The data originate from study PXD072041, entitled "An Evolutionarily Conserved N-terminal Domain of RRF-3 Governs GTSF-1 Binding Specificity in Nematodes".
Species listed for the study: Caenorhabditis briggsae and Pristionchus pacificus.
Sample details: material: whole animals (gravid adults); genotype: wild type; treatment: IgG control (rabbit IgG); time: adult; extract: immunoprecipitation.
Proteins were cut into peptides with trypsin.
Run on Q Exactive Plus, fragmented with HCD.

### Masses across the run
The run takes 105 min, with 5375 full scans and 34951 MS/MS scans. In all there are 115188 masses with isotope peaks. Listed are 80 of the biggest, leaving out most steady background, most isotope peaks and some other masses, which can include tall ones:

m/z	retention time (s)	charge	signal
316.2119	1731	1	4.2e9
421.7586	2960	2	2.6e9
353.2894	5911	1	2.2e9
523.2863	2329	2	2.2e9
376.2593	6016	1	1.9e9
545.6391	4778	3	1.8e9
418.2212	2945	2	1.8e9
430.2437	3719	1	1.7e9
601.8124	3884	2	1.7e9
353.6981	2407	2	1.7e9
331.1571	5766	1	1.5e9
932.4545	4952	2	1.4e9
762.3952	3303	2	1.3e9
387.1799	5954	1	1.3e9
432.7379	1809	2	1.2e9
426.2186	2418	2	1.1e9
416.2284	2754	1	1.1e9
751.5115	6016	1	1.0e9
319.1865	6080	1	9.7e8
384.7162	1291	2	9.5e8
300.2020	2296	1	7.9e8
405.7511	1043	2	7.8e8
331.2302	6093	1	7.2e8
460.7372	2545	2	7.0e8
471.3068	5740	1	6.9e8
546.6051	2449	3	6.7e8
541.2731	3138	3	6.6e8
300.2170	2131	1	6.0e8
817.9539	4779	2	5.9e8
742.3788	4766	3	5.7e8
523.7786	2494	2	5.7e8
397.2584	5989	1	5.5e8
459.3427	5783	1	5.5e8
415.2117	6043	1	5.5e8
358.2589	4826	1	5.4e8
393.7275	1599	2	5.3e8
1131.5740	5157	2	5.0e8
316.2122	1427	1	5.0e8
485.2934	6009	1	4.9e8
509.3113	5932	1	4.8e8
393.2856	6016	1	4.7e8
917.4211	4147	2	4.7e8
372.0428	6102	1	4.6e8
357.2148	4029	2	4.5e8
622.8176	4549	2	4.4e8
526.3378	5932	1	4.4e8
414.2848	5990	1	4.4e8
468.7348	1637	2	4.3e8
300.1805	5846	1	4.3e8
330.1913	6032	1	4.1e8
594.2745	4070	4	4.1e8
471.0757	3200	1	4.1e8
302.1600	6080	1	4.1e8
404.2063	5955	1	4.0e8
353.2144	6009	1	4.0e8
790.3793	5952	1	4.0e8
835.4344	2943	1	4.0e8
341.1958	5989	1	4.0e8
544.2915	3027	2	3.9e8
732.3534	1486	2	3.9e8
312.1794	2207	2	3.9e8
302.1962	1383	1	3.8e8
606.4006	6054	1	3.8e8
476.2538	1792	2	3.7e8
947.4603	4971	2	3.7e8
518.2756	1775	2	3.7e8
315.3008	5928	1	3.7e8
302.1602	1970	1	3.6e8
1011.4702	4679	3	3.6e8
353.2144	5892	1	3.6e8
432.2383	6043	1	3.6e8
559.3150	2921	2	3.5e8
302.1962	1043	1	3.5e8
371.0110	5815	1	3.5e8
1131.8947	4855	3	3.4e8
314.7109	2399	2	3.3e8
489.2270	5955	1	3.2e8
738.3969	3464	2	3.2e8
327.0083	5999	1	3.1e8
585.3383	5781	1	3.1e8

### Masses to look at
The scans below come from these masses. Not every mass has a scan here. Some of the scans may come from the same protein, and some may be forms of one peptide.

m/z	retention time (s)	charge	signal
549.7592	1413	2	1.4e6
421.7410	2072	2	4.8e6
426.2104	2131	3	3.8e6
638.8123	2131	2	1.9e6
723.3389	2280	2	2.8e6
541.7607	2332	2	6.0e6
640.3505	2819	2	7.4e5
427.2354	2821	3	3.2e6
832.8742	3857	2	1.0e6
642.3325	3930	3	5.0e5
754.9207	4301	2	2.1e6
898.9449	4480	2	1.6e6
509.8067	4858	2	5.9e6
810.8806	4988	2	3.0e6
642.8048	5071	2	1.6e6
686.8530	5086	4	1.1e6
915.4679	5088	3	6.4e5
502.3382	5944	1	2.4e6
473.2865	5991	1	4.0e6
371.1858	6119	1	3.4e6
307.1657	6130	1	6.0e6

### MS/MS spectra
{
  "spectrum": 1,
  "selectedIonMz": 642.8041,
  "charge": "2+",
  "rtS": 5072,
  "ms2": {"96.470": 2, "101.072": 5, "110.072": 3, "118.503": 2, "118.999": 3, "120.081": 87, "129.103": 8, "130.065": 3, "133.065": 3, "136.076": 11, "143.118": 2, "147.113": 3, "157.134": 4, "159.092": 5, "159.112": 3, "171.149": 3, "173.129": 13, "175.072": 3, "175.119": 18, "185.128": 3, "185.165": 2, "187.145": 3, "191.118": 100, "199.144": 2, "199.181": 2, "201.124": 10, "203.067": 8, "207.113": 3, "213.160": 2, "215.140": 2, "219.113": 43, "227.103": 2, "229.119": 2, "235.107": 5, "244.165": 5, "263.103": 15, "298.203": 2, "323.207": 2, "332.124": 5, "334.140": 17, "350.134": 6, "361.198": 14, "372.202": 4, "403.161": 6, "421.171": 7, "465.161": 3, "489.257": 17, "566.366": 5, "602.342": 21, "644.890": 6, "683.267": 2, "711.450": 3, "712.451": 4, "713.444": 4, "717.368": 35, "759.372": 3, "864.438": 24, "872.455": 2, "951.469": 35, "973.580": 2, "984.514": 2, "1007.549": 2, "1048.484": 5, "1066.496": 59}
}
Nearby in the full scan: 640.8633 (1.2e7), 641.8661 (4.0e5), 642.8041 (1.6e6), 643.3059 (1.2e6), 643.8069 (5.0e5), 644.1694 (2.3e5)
Assigned peaks: y(1) 175.119; y(2) 361.198; y(3) 489.257; y(4) 602.342; y(5) 717.368; y(6) 864.438; y(7) 951.469; y(8) 1066.496; b(2) 219.113; b(3) 334.140; b(4) 421.171; b(6) 683.267; y(8)-H2O 1048.484; b(4)-H2O 403.161; a(2) 191.118; internal DS-CO 175.072; internal DI-CO 201.124; internal DS 203.067; internal SF-CO 207.113; internal DI 229.119; internal SF 235.107; internal FD 263.103; internal FDS-H2O 332.124; internal FDS 350.134; internal DSFD 465.161; immonium Q 101.072; immonium F 120.081; immonium W 159.092
Peptide: AFDSFDIQWR
Certainty: high
From: Lam-3 (WBGene00109058, A0A2A6BM23, Pristionchus pacificus)

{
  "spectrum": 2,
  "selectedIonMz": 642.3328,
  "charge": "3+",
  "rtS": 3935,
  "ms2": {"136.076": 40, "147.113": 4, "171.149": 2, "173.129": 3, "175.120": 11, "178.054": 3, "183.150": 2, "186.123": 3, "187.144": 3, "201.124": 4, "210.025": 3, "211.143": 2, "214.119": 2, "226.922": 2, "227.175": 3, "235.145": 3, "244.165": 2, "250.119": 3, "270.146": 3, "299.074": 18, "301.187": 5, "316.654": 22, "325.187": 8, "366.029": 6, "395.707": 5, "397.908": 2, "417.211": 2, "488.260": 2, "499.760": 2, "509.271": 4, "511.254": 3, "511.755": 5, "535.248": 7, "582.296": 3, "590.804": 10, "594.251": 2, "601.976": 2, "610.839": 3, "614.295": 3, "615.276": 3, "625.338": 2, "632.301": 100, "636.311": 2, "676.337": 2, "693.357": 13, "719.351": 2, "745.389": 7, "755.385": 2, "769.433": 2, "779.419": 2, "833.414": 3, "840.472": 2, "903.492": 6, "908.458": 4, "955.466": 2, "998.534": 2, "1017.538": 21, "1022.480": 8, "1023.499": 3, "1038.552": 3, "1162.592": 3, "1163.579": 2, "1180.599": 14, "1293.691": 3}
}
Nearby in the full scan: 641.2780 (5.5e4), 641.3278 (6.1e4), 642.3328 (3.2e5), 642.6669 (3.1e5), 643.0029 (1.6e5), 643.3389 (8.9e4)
Assigned peaks: y(1) 175.120; y(5) 535.248; y(6) 632.301; y(6) 2+ 316.654; y(7) 745.389; y(8) 908.458; y(9) 1022.480; y(9) 2+ 511.755; b(6) 693.357; b(7) 2+ 395.707; b(8) 903.492; b(9) 1017.538; b(9) 2+ 509.271; b(10) 1180.599; b(10) 2+ 590.804; b(11) 1293.691; y(6)-H2O 614.295; y(6)-NH3 615.276; b(2)-NH3 211.143; b(6)-NH3 676.337; b(10)-H2O 1162.592; b(10)-NH3 1163.579; b(10)-NH3 2+ 582.296; internal VT-CO 173.129; internal VT 201.124; internal PIN 325.187; immonium Y 136.076
Peptide: KVTNSYPINYIPSSADR
Certainty: high
From: Lam-3 (WBGene00109058, A0A2A6BM23, Pristionchus pacificus)

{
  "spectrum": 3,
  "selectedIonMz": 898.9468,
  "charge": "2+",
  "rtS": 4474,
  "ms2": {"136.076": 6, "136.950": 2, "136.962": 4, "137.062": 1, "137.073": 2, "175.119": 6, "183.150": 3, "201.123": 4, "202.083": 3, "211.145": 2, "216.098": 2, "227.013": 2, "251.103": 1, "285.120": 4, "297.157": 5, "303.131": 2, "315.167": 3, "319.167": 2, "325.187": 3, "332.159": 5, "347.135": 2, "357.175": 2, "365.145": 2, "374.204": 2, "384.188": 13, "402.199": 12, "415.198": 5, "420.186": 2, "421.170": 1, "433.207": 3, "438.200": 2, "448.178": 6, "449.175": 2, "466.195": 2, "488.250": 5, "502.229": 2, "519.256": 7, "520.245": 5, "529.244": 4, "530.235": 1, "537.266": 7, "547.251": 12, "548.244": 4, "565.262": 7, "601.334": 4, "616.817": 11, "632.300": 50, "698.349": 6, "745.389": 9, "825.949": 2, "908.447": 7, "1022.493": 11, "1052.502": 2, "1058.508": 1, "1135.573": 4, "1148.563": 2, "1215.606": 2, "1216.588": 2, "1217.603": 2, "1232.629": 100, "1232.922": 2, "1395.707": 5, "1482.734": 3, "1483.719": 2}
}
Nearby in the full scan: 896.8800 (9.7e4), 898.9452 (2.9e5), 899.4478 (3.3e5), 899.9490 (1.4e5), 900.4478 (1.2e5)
Against scan 2, this peptide measures about 128.10 Da lighter. Shared peaks include that scan's y(1), y(6), y(7), y(8) and y(9). Moved by the same mass: scan 2's b(6) to 565.262 (b(5) here), b(10) to 1052.502 (b(9) here).
Assigned peaks: y(1) 175.119; y(6) 632.300; y(7) 745.389; y(8) 908.447; y(9) 1022.493; y(10) 1135.573; y(11) 1232.629; y(11) 2+ 616.817; y(12) 2+ 698.349; y(13) 1482.734; b(2) 201.123; b(3) 315.167; b(4) 402.199; b(5) 565.262; b(9) 1052.502; y(11)-NH3 1215.606; b(3)-H2O 297.157; b(4)-H2O 384.188; b(5)-H2O 547.251; b(10)-NH3 1148.563; a(4) 374.204; a(5) 537.266; internal PI-CO 183.150; internal NS 202.083; internal PI 211.145; internal TN 216.098; internal SY 251.103; internal TNS-H2O 285.120; internal TNS 303.131; internal PIN 325.187; internal NSY-H2O 347.135; internal NSY 365.145; internal TNSY 466.195; internal YPIN 488.250; internal PINYI 601.334; immonium Y 136.076
Peptide: VTNSYPINYIPSSADR
Certainty: high
From: Lam-3 (WBGene00109058, A0A2A6BM23, Pristionchus pacificus)

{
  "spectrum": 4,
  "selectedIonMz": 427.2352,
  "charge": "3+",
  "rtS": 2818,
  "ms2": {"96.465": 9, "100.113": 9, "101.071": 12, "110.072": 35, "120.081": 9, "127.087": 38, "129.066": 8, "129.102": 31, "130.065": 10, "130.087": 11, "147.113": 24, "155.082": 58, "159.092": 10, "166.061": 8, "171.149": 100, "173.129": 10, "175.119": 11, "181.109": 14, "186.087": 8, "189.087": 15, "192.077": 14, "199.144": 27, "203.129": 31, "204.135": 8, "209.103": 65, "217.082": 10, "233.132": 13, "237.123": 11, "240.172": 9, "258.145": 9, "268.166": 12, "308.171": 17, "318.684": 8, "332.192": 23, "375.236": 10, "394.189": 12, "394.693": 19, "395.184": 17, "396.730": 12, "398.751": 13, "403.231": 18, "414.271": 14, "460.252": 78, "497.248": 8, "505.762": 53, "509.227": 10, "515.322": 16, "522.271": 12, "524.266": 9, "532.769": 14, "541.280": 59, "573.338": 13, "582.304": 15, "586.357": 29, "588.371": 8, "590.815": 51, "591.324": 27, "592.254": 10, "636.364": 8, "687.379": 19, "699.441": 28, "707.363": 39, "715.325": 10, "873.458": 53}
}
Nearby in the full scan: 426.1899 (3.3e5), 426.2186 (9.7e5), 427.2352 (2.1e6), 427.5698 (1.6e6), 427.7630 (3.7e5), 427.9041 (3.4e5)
Assigned peaks: y(1) 147.113; y(3) 332.192; y(4) 403.231; y(5) 460.252; y(6) 573.338; y(7) 687.379; y(8) 873.458; y(9) 2+ 505.762; y(10) 2+ 541.280; y(11) 2+ 590.815; b(2) 199.144; b(6) 707.363; y(1)-H2O 129.102; y(1)-NH3 130.087; y(2)-NH3 258.145; y(9)-NH3 2+ 497.248; y(10)-NH3 2+ 532.769; y(11)-NH3 2+ 582.304; a(2) 171.149; internal GA 129.066; internal AH-CO 181.109; internal GQ 186.087; internal AH 209.103; internal VAH 308.171; internal AHW 395.184; internal AHWN 509.227; immonium Q 101.071; immonium H 110.072; immonium W 159.092
Peptide: VVAHWNIGAGQK
Certainty: high
From: Lam-3 (WBGene00109058, A0A2A6BM23, Pristionchus pacificus)
Likely interfering peptide: GPLATPIGK (2+), giving b(2) 155.082; y(2) 204.135; b(3) 268.166; y(4) 414.271; y(5) 515.322; y(6) 586.357; y(7) 699.441

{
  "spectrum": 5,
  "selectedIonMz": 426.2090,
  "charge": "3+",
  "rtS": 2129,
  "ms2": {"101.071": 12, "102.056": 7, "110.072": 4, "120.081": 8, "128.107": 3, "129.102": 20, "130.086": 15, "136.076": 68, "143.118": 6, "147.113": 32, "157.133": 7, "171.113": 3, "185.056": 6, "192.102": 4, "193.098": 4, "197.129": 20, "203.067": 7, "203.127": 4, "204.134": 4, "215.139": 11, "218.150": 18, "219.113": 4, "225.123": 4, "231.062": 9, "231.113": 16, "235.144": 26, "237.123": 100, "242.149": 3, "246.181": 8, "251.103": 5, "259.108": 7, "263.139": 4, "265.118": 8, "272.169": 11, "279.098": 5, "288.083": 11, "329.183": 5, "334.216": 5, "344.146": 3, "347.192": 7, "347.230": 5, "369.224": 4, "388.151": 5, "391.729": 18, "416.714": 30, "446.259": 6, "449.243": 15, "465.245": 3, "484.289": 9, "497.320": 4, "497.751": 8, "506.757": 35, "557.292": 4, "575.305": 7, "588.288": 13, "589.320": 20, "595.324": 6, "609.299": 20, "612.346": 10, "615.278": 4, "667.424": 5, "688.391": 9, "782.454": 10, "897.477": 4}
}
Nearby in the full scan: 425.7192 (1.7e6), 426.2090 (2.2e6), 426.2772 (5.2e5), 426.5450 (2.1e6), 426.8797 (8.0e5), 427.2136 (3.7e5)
Assigned peaks: y(1) 147.113; y(2) 246.181; y(3) 347.230; y(4) 484.289; y(5) 612.346; y(7) 782.454; y(7) 2+ 391.729; y(8) 897.477; y(8) 2+ 449.243; y(9) 2+ 506.757; y(10) 2+ 588.288; b(2) 265.118; y(1)-H2O 129.102; y(1)-NH3 130.086; y(5)-NH3 595.324; y(9)-H2O 2+ 497.751; a(2) 237.123; internal GL-CO 143.118; internal GL 171.113; internal DD-CO 203.067; internal DD 231.062; internal YD-CO 251.103; internal YD 279.098; internal DDG 288.083; immonium Q 101.071; immonium H 110.072; immonium Y 136.076
Peptide: TYDDGLQHTVK
Certainty: fairly high
From: Lam-3 (WBGene00109058, A0A2A6BM23, Pristionchus pacificus)
Likely interfering peptide: AIGIKPPR (2+), giving b(3) 242.149; y(3) 369.224; y(4) 497.320; y(6) 667.424

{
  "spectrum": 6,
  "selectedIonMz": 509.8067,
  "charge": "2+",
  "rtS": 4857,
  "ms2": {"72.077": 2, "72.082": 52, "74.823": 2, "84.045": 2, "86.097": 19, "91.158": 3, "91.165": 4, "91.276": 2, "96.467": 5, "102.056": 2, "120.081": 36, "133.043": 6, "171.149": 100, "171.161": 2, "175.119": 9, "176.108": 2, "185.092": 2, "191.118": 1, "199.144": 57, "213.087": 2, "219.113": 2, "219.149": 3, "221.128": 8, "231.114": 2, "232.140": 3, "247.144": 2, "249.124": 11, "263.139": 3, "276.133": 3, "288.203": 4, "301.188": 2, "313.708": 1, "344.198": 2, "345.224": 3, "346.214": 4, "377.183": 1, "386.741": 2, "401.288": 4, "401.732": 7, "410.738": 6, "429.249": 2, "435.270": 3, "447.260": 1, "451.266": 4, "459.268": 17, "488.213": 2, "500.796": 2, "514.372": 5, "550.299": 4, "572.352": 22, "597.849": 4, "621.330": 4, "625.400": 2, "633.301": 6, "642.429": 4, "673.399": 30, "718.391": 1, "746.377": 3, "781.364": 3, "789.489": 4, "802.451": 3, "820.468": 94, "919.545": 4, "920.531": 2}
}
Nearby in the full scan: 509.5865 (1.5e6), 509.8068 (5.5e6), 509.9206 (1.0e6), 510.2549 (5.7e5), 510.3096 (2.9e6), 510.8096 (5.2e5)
Assigned peaks: y(1) 175.119; y(2) 232.140; y(3) 345.224; y(4) 459.268; y(5) 572.352; y(6) 673.399; y(7) 820.468; y(7) 2+ 410.738; y(8) 919.545; b(2) 199.144; b(3) 346.214; b(4) 447.260; y(7)-H2O 802.451; y(7)-H2O 2+ 401.732; y(8)-H2O 2+ 451.266; b(4)-H2O 429.249; a(2) 171.149; precursor-H2O 2+ 500.796; internal VF-CO 219.149; internal FT-CO 221.128; internal FT-H2O 231.114; internal VF 247.144; internal FT 249.124; immonium V 72.082; immonium L/I 86.097; immonium F 120.081
Peptide: VVFTINLGR
Certainty: high
From: Lam-3 (WBGene00109058, A0A2A6BM23, Pristionchus pacificus)

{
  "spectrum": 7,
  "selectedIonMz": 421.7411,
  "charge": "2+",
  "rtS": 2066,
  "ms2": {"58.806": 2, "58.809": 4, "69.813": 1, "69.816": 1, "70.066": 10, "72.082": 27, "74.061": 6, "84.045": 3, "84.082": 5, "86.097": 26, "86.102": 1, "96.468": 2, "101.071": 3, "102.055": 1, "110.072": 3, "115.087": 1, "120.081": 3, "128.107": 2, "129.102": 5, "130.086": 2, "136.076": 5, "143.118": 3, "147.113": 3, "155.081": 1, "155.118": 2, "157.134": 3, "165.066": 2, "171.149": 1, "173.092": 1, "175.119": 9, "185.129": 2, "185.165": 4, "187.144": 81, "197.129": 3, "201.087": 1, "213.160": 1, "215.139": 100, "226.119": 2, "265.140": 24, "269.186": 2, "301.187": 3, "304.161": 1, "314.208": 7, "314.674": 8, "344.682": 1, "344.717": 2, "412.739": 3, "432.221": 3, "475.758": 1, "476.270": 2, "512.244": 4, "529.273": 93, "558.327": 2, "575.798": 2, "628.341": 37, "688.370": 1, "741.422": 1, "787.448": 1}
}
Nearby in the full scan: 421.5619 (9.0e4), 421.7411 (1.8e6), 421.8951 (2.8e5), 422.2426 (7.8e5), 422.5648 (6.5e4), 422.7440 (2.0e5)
Assigned peaks: y(1) 175.119; y(2) 304.161; y(3) 432.221; y(4) 529.273; y(4) 2+ 265.140; y(5) 628.341; y(5) 2+ 314.674; y(6) 741.422; b(2) 215.139; b(3) 314.208; y(4)-NH3 512.244; b(2)-H2O 197.129; a(1) 74.061; a(2) 187.144; precursor-H2O 2+ 412.739; internal LV-CO 185.165; internal LV 213.160; internal PQ 226.119; immonium P 70.066; immonium V 72.082; immonium E-H2O 84.045; immonium L/I 86.097; immonium Q 101.071; immonium E 102.055
Peptide: TLVPQER
Certainty: high
From: Lam-3 (WBGene00109058, A0A2A6BM23, Pristionchus pacificus)

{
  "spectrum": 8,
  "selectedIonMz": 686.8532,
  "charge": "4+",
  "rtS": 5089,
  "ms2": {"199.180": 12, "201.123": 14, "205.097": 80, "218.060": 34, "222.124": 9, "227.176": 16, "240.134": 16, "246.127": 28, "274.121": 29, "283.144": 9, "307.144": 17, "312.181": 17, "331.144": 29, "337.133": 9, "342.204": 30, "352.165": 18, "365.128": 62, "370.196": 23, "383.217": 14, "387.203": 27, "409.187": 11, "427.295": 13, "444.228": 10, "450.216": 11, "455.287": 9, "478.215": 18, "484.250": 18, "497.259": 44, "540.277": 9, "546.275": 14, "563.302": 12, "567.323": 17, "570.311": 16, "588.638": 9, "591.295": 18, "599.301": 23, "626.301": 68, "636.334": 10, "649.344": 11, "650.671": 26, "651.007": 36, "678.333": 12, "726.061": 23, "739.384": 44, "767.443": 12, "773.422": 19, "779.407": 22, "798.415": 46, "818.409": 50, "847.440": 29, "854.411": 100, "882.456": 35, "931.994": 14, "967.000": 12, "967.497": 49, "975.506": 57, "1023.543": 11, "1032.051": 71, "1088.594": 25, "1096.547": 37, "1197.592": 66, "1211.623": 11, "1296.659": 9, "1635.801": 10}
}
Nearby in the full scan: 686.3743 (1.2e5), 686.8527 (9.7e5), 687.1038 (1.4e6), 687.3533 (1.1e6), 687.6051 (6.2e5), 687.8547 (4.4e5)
Assigned peaks: y(2) 312.181; y(3) 383.217; y(4) 497.259; y(5) 626.301; y(6) 739.384; y(6) 2+ 370.196; y(7) 854.411; y(8) 967.497; y(8) 2+ 484.250; y(9) 1096.547; y(10) 1197.592; y(10) 2+ 599.301; y(11) 1296.659; y(14) 1635.801; y(14) 2+ 818.409; y(15) 2+ 882.456; y(15) 3+ 588.638; y(16) 2+ 931.994; y(17) 2+ 975.506; y(17) 3+ 650.671; y(18) 2+ 1032.051; y(19) 2+ 1088.594; y(19) 3+ 726.061; y(20) 3+ 779.407; y(21) 3+ 798.415; y(22) 3+ 847.440; b(2) 205.097; b(3) 352.165; b(4) 409.187; y(17)-NH3 2+ 967.000; y(18)-NH3 2+ 1023.543; internal IL-CO 199.180; internal LS 201.123; internal GC[Carbamidomethyl] 218.060; internal IL 227.176; internal C[Carbamidomethyl]I-CO 246.127; internal C[Carbamidomethyl]I 274.121; internal GC[Carbamidomethyl]I 331.144; internal LDI 342.204; internal FGC[Carbamidomethyl] 365.128; internal C[Carbamidomethyl]IL 387.203; internal GC[Carbamidomethyl]IL 444.228; internal FGC[Carbamidomethyl]I 478.215; internal PNQVT 540.277; y(17) 3+ isotope 651.007
Peptide: GFFGC[Carbamidomethyl]ILSVKPNQVTELDIENAHR
Certainty: high
From: Lam-3 (WBGene00109058, A0A2A6BM23, Pristionchus pacificus)

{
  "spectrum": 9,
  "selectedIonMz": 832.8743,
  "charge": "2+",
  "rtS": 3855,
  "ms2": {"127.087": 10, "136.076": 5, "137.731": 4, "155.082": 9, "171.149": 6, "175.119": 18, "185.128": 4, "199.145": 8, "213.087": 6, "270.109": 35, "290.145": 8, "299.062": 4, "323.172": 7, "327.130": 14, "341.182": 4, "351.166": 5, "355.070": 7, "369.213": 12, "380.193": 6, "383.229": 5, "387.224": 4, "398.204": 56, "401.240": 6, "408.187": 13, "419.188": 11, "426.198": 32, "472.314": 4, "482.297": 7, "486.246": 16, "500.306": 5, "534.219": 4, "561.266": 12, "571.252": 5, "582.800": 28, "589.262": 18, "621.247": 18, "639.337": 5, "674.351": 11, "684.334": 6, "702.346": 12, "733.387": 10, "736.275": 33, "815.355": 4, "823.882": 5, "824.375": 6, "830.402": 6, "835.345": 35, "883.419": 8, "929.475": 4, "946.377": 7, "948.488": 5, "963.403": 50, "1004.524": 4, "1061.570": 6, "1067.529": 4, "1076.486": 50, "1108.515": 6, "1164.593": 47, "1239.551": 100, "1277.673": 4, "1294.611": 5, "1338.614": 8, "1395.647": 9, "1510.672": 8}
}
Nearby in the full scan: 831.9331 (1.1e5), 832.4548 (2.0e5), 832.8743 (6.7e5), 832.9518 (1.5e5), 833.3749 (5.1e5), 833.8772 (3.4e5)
Assigned peaks: y(1) 175.119; y(2) 290.145; y(3) 419.188; y(4) 534.219; y(5) 621.247; y(6) 736.275; y(7) 835.345; y(8) 963.403; y(9) 1076.486; y(10) 1239.551; y(11) 1338.614; y(12) 1395.647; y(13) 1510.672; b(2) 155.082; b(3) 270.109; b(4) 327.130; b(5) 426.198; b(6) 589.262; b(7) 702.346; b(8) 830.402; b(9) 929.475; y(8)-NH3 946.377; b(5)-H2O 408.187; b(6)-H2O 571.252; b(7)-H2O 684.334; a(2) 127.087; a(5) 398.204; a(6) 561.266; a(7) 674.351; internal PD 213.087; immonium Y 136.076
Peptide: GPDGVYLQVDSDEDR
Certainty: high
From: Lam-3 (WBGene00109058, A0A2A6BM23, Pristionchus pacificus)

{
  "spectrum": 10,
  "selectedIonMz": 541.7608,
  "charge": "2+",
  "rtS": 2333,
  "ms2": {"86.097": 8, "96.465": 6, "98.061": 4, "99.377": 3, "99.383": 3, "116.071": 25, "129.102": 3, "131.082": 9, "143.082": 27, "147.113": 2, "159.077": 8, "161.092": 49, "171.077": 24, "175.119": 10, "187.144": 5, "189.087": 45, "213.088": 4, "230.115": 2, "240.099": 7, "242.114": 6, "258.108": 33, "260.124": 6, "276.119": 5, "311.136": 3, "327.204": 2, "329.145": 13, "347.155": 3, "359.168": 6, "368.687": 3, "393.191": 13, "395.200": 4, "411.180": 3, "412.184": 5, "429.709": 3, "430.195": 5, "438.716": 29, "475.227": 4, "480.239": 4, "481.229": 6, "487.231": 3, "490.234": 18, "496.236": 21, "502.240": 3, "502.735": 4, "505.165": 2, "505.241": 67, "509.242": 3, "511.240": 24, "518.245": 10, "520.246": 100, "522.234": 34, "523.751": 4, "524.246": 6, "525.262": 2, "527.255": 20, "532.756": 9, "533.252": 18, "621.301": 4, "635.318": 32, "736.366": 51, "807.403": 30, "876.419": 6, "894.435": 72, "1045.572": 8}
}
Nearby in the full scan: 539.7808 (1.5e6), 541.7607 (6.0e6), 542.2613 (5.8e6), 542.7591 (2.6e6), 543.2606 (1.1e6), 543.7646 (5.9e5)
Assigned peaks: y(1) 175.119; y(3) 393.191; y(4) 522.234; y(5) 635.318; y(6) 736.366; y(6) 2+ 368.687; y(7) 807.403; y(8) 894.435; b(2) 189.087; b(3) 276.119; b(4) 347.155; y(7)-H2O 2+ 395.200; y(8)-H2O 876.419; y(8)-H2O 2+ 438.716; b(2)-H2O 171.077; b(3)-H2O 258.108; b(4)-H2O 329.145; b(5)-H2O 430.195; a(2) 161.092; precursor-H2O 2+ 532.756; precursor-NH3 2+ 533.252; internal SA-CO 131.082; internal SA 159.077; internal TSA-H2O 242.114; internal TSA 260.124; immonium L/I 86.097
Peptide: STSATIESMR
Certainty: high
From: Lam-3 (WBGene00109058, A0A2A6BM23, Pristionchus pacificus)

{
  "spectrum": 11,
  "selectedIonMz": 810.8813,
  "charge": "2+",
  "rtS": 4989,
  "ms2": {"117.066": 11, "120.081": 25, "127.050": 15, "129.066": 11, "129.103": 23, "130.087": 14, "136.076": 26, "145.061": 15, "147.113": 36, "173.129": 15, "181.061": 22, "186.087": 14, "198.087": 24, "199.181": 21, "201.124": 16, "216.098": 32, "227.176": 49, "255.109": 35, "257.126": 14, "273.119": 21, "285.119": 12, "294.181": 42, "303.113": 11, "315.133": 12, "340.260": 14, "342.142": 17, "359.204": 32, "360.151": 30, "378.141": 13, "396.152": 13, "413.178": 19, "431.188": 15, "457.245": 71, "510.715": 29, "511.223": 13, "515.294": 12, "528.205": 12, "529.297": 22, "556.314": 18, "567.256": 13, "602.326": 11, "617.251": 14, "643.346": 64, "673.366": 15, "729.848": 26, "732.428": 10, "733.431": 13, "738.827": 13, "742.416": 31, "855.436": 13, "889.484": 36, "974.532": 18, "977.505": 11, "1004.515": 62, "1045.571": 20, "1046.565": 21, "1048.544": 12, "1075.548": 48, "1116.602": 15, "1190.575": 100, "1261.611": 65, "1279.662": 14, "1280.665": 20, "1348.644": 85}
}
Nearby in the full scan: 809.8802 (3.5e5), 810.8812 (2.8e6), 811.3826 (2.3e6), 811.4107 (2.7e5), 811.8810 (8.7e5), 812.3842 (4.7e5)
Assigned peaks: y(1) 147.113; y(2) 294.181; y(3) 457.245; y(4) 556.314; y(5) 643.346; y(6) 742.416; y(7) 889.484; y(8) 1004.515; y(9) 1075.548; y(10) 1190.575; y(11) 1261.611; y(12) 1348.644; b(2) 145.061; b(3) 273.119; b(4) 360.151; b(5) 431.188; b(7) 617.251; y(1)-H2O 129.103; y(1)-NH3 130.087; y(13)-H2O 2+ 729.848; b(2)-H2O 127.050; b(3)-H2O 255.109; b(4)-H2O 342.142; b(5)-H2O 413.178; b(6)-H2O 528.205; a(2) 117.066; internal SQ-H2O 198.087; internal SQ 216.098; immonium F 120.081; immonium Y 136.076
Peptide: GSQSADADFVSVYFK
Certainty: high
From: Lam-3 (WBGene00109058, A0A2A6BM23, Pristionchus pacificus)

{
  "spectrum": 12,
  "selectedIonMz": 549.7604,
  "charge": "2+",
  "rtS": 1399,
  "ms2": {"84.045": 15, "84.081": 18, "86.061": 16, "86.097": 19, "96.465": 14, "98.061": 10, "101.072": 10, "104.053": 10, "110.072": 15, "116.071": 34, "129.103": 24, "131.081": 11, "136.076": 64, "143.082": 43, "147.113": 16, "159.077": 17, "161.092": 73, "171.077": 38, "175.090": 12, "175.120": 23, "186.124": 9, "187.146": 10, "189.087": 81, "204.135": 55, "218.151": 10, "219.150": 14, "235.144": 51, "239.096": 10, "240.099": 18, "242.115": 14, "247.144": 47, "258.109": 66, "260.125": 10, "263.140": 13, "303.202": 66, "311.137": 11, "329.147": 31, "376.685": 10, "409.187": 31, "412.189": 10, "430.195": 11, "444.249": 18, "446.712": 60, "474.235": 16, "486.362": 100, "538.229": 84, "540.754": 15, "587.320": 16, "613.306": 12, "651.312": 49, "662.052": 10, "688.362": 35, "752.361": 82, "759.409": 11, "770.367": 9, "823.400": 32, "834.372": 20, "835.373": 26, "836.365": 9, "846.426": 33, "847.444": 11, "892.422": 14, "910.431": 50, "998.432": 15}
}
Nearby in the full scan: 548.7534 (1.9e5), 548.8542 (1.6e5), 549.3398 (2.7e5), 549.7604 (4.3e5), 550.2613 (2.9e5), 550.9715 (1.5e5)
Compared with scan 10, the neutral mass is about 16.00 Da heavier. Recurring here: scan 10's b(2) and y(1). Moved by the same mass, divided by the ion's charge: that scan's y(3) to 409.187, y(4) to 538.229, y(5) to 651.312, y(6) to 752.361, y(6) 2+ to 376.685.
Assigned peaks: y(1) 175.120; y(3) 409.187; y(4) 538.229; y(5) 651.312; y(6) 752.361; y(6) 2+ 376.685; y(7) 823.400; y(8) 910.431; b(2) 189.087; y(4)-CH4SO 474.235; y(6)-CH4SO 688.362; y(8)-H2O 892.422; y(8)-H2O 2+ 446.712; b(2)-H2O 171.077; b(3)-H2O 258.109; b(4)-H2O 329.147; b(5)-H2O 430.195; a(2) 161.092; precursor-H2O 2+ 540.754; internal SA-CO 131.081; internal SA 159.077; internal TSA-H2O 242.115; internal TSA 260.125; immonium E-H2O 84.045; immonium L/I 86.097; immonium M 104.053
Peptide: STSATIESM[Oxidation]R
Certainty: high
From: Lam-3 (WBGene00109058, A0A2A6BM23, Pristionchus pacificus)

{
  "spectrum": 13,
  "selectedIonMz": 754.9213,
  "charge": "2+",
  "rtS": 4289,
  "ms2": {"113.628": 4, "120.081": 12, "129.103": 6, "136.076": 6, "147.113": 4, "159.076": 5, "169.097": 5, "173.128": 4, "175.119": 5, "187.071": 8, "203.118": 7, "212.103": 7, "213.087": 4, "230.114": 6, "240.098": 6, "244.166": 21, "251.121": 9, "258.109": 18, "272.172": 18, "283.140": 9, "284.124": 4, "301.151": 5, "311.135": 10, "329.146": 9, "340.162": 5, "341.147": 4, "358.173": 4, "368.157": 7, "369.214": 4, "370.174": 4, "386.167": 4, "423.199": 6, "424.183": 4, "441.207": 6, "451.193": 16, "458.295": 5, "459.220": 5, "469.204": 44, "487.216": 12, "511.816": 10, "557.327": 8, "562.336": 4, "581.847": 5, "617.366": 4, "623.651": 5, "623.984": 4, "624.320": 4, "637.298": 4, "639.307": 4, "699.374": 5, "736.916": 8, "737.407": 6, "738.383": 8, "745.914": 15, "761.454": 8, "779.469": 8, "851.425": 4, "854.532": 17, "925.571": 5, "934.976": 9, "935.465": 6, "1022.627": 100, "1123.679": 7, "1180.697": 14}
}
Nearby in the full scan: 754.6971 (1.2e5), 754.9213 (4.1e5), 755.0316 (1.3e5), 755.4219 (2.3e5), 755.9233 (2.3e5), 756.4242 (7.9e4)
Assigned peaks: y(1) 147.113; y(2) 244.166; y(4) 458.295; y(8) 854.532; y(9) 925.571; y(10) 1022.627; y(10) 2+ 511.816; y(11) 1123.679; y(11) 2+ 562.336; y(12) 1180.697; b(2) 187.071; b(3) 258.109; b(4) 329.146; b(5) 386.167; b(6) 487.216; b(10) 851.425; y(1)-H2O 129.103; y(12)-H2O 2+ 581.847; y(13)-H2O 2+ 617.366; b(3)-H2O 240.098; b(4)-H2O 311.135; b(5)-H2O 368.157; b(6)-H2O 469.204; b(8)-H2O 637.298; a(2) 159.076; a(3) 230.114; a(4) 301.151; a(5) 358.173; a(6) 459.220; precursor-H2O 2+ 745.914; internal PA 169.097; internal APVT 369.214
Peptide: EGAAGTPAPVTVTLPK
Certainty: high
From: Lam-3 (WBGene00109058, A0A2A6BM23, Pristionchus pacificus)

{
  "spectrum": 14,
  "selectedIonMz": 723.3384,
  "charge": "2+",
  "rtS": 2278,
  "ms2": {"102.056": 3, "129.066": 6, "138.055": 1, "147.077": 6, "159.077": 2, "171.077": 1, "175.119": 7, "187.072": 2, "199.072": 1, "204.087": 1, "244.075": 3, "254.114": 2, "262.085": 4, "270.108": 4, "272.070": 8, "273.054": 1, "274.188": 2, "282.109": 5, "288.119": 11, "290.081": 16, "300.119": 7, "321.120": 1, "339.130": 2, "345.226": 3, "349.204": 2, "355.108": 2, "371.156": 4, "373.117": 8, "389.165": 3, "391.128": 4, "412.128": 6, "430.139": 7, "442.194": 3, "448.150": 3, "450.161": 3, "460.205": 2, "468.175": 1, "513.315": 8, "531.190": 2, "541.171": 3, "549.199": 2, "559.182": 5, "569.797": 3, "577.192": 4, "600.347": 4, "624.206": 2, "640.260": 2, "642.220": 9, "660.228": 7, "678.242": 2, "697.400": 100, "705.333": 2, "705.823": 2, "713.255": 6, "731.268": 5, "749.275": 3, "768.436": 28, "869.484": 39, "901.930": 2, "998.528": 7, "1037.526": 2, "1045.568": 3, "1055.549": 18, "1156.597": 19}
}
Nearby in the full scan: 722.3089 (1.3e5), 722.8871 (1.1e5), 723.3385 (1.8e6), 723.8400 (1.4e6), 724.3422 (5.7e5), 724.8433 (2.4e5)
Assigned peaks: y(1) 175.119; y(2) 274.188; y(3) 345.226; y(5) 513.315; y(6) 600.347; y(7) 697.400; y(7) 2+ 349.204; y(8) 768.436; y(9) 869.484; y(10) 998.528; y(11) 1055.549; y(12) 1156.597; b(2) 290.081; b(3) 391.128; b(4) 448.150; b(5) 577.192; b(6) 678.242; b(7) 749.275; y(12)-H2O 2+ 569.797; b(2)-H2O 272.070; b(3)-H2O 373.117; b(4)-H2O 430.139; b(5)-H2O 559.182; b(6)-H2O 660.228; b(7)-H2O 731.268; a(1) 102.056; a(2) 262.085; a(5) 549.199; internal TG 159.077; internal GE 187.072; internal TGE-H2O 270.108; internal TGE 288.119; internal TGET 389.165
Peptide: EC[Carbamidomethyl]TGETAPSPAAVR
Certainty: high
From: Lam-3 (WBGene00109058, A0A2A6BM23, Pristionchus pacificus)

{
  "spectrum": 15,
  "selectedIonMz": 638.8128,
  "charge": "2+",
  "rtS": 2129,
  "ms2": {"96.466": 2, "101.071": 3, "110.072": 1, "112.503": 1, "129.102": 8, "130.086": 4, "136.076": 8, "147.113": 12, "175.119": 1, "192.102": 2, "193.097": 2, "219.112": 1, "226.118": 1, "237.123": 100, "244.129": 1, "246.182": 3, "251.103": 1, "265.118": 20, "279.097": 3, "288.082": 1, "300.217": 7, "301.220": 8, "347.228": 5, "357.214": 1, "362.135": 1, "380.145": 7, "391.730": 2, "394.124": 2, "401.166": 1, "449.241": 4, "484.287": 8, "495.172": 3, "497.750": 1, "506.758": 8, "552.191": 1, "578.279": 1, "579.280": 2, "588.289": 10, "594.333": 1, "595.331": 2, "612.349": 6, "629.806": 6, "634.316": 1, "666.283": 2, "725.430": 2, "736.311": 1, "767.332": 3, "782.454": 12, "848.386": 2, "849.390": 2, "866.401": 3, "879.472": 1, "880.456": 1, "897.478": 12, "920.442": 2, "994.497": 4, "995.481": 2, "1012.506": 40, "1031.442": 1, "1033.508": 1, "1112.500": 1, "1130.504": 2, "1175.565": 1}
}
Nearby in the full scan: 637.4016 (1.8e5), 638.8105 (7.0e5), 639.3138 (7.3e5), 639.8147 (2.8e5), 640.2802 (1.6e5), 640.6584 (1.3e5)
The same neutral mass as scan 5, at another charge and at about the same time. Shared peaks include that scan's y(4), y(5), y(7), y(7) 2+, y(8), y(8) 2+, y(9) 2+ and y(10) 2+.
Assigned peaks: y(1) 147.113; y(2) 246.182; y(3) 347.228; y(4) 484.287; y(5) 612.349; y(6) 725.430; y(7) 782.454; y(7) 2+ 391.730; y(8) 897.478; y(8) 2+ 449.241; y(9) 1012.506; y(9) 2+ 506.758; y(10) 1175.565; y(10) 2+ 588.289; b(2) 265.118; b(3) 380.145; b(4) 495.172; b(5) 552.191; b(9) 1031.442; b(10) 1130.504; y(1)-H2O 129.102; y(1)-NH3 130.086; y(5)-H2O 594.333; y(8)-H2O 879.472; y(8)-NH3 880.456; y(9)-H2O 994.497; y(9)-NH3 995.481; y(9)-H2O 2+ 497.750; y(10)-H2O 2+ 579.280; b(3)-H2O 362.135; b(10)-H2O 1112.500; a(2) 237.123; precursor-H2O 2+ 629.806; internal YD-CO 251.103; internal YD 279.097; internal DDG 288.082; internal YDD 394.124; internal DDGL 401.166; immonium Q 101.071; immonium H 110.072; immonium Y 136.076
Peptide: TYDDGLQHTVK
Certainty: high
From: Lam-3 (WBGene00109058, A0A2A6BM23, Pristionchus pacificus)

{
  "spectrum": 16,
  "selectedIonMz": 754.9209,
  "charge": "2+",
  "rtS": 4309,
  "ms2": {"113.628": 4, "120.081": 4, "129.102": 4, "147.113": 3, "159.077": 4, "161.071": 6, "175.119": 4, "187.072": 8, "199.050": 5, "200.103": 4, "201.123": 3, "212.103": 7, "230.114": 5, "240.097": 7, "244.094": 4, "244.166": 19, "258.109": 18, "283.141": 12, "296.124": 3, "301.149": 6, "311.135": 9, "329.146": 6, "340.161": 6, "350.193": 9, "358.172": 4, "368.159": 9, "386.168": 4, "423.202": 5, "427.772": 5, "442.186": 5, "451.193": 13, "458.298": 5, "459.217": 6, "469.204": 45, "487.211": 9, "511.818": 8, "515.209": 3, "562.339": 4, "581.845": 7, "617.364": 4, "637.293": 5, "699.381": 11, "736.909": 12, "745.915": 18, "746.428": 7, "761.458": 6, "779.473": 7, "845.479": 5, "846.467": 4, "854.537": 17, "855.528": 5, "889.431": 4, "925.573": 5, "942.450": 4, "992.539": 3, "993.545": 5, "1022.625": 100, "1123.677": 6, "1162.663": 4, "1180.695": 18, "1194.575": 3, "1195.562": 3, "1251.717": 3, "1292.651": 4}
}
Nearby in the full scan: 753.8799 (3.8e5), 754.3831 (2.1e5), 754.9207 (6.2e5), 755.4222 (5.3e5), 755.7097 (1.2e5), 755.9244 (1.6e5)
Same precursor as scan 13 and at about the same time. Shared peaks include scan 13's y(4), y(8), y(9), y(10), y(10) 2+, y(11), y(11) 2+ and y(12).
Assigned peaks: y(1) 147.113; y(2) 244.166; y(4) 458.298; y(8) 854.537; y(8) 2+ 427.772; y(9) 925.573; y(10) 1022.625; y(10) 2+ 511.818; y(11) 1123.677; y(11) 2+ 562.339; y(12) 1180.695; b(2) 187.072; b(3) 258.109; b(4) 329.146; b(5) 386.168; b(6) 487.211; y(1)-H2O 129.102; y(12)-H2O 2+ 581.845; y(13)-H2O 2+ 617.364; b(3)-H2O 240.097; b(4)-H2O 311.135; b(5)-H2O 368.159; b(6)-H2O 469.204; b(8)-H2O 637.293; a(2) 159.077; a(3) 230.114; a(4) 301.149; a(5) 358.172; a(6) 459.217; precursor-H2O 2+ 745.915; internal GAA 200.103; internal VT 201.123
Peptide: EGAAGTPAPVTVTLPK
Certainty: high
From: Lam-3 (WBGene00109058, A0A2A6BM23, Pristionchus pacificus)

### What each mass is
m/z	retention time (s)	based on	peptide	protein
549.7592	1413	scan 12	STSATIESM[Oxidation]R	Lam-3 (A0A2A6BM23)
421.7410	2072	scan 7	TLVPQER	Lam-3 (A0A2A6BM23)
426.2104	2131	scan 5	TYDDGLQHTVK	Lam-3 (A0A2A6BM23)
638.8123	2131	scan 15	TYDDGLQHTVK	Lam-3 (A0A2A6BM23)
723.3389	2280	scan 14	EC[Carbamidomethyl]TGETAPSPAAVR	Lam-3 (A0A2A6BM23)
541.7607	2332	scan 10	STSATIESMR	Lam-3 (A0A2A6BM23)
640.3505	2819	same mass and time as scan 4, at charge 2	VVAHWNIGAGQK	Lam-3 (A0A2A6BM23)
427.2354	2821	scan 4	VVAHWNIGAGQK	Lam-3 (A0A2A6BM23)
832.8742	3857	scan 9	GPDGVYLQVDSDEDR	Lam-3 (A0A2A6BM23)
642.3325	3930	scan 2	KVTNSYPINYIPSSADR	Lam-3 (A0A2A6BM23)
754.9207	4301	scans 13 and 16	EGAAGTPAPVTVTLPK	Lam-3 (A0A2A6BM23)
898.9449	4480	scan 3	VTNSYPINYIPSSADR	Lam-3 (A0A2A6BM23)
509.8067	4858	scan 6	VVFTINLGR	Lam-3 (A0A2A6BM23)
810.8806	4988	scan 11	GSQSADADFVSVYFK	Lam-3 (A0A2A6BM23)
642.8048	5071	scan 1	AFDSFDIQWR	Lam-3 (A0A2A6BM23)
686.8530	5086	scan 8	GFFGC[Carbamidomethyl]ILSVKPNQVTELDIENAHR	Lam-3 (A0A2A6BM23)
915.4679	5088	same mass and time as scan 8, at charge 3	GFFGC[Carbamidomethyl]ILSVKPNQVTELDIENAHR	Lam-3 (A0A2A6BM23)
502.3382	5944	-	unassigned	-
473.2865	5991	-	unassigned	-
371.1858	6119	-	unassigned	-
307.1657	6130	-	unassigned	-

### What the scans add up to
- Scans 1, 2, 3, 4, 5, 6, 7, 8, 9, 10, 11, 12, 13, 14, 15 and 16: 13 peptides of Lam-3 (WBGene00109058, A0A2A6BM23, Pristionchus pacificus). These scans cover residues 1984-2012, 2035-2050, 2113-2126, 2139-2145, 2167-2181, 2185-2214, 2218-2232 and 2265-2298 of its 2969 residues.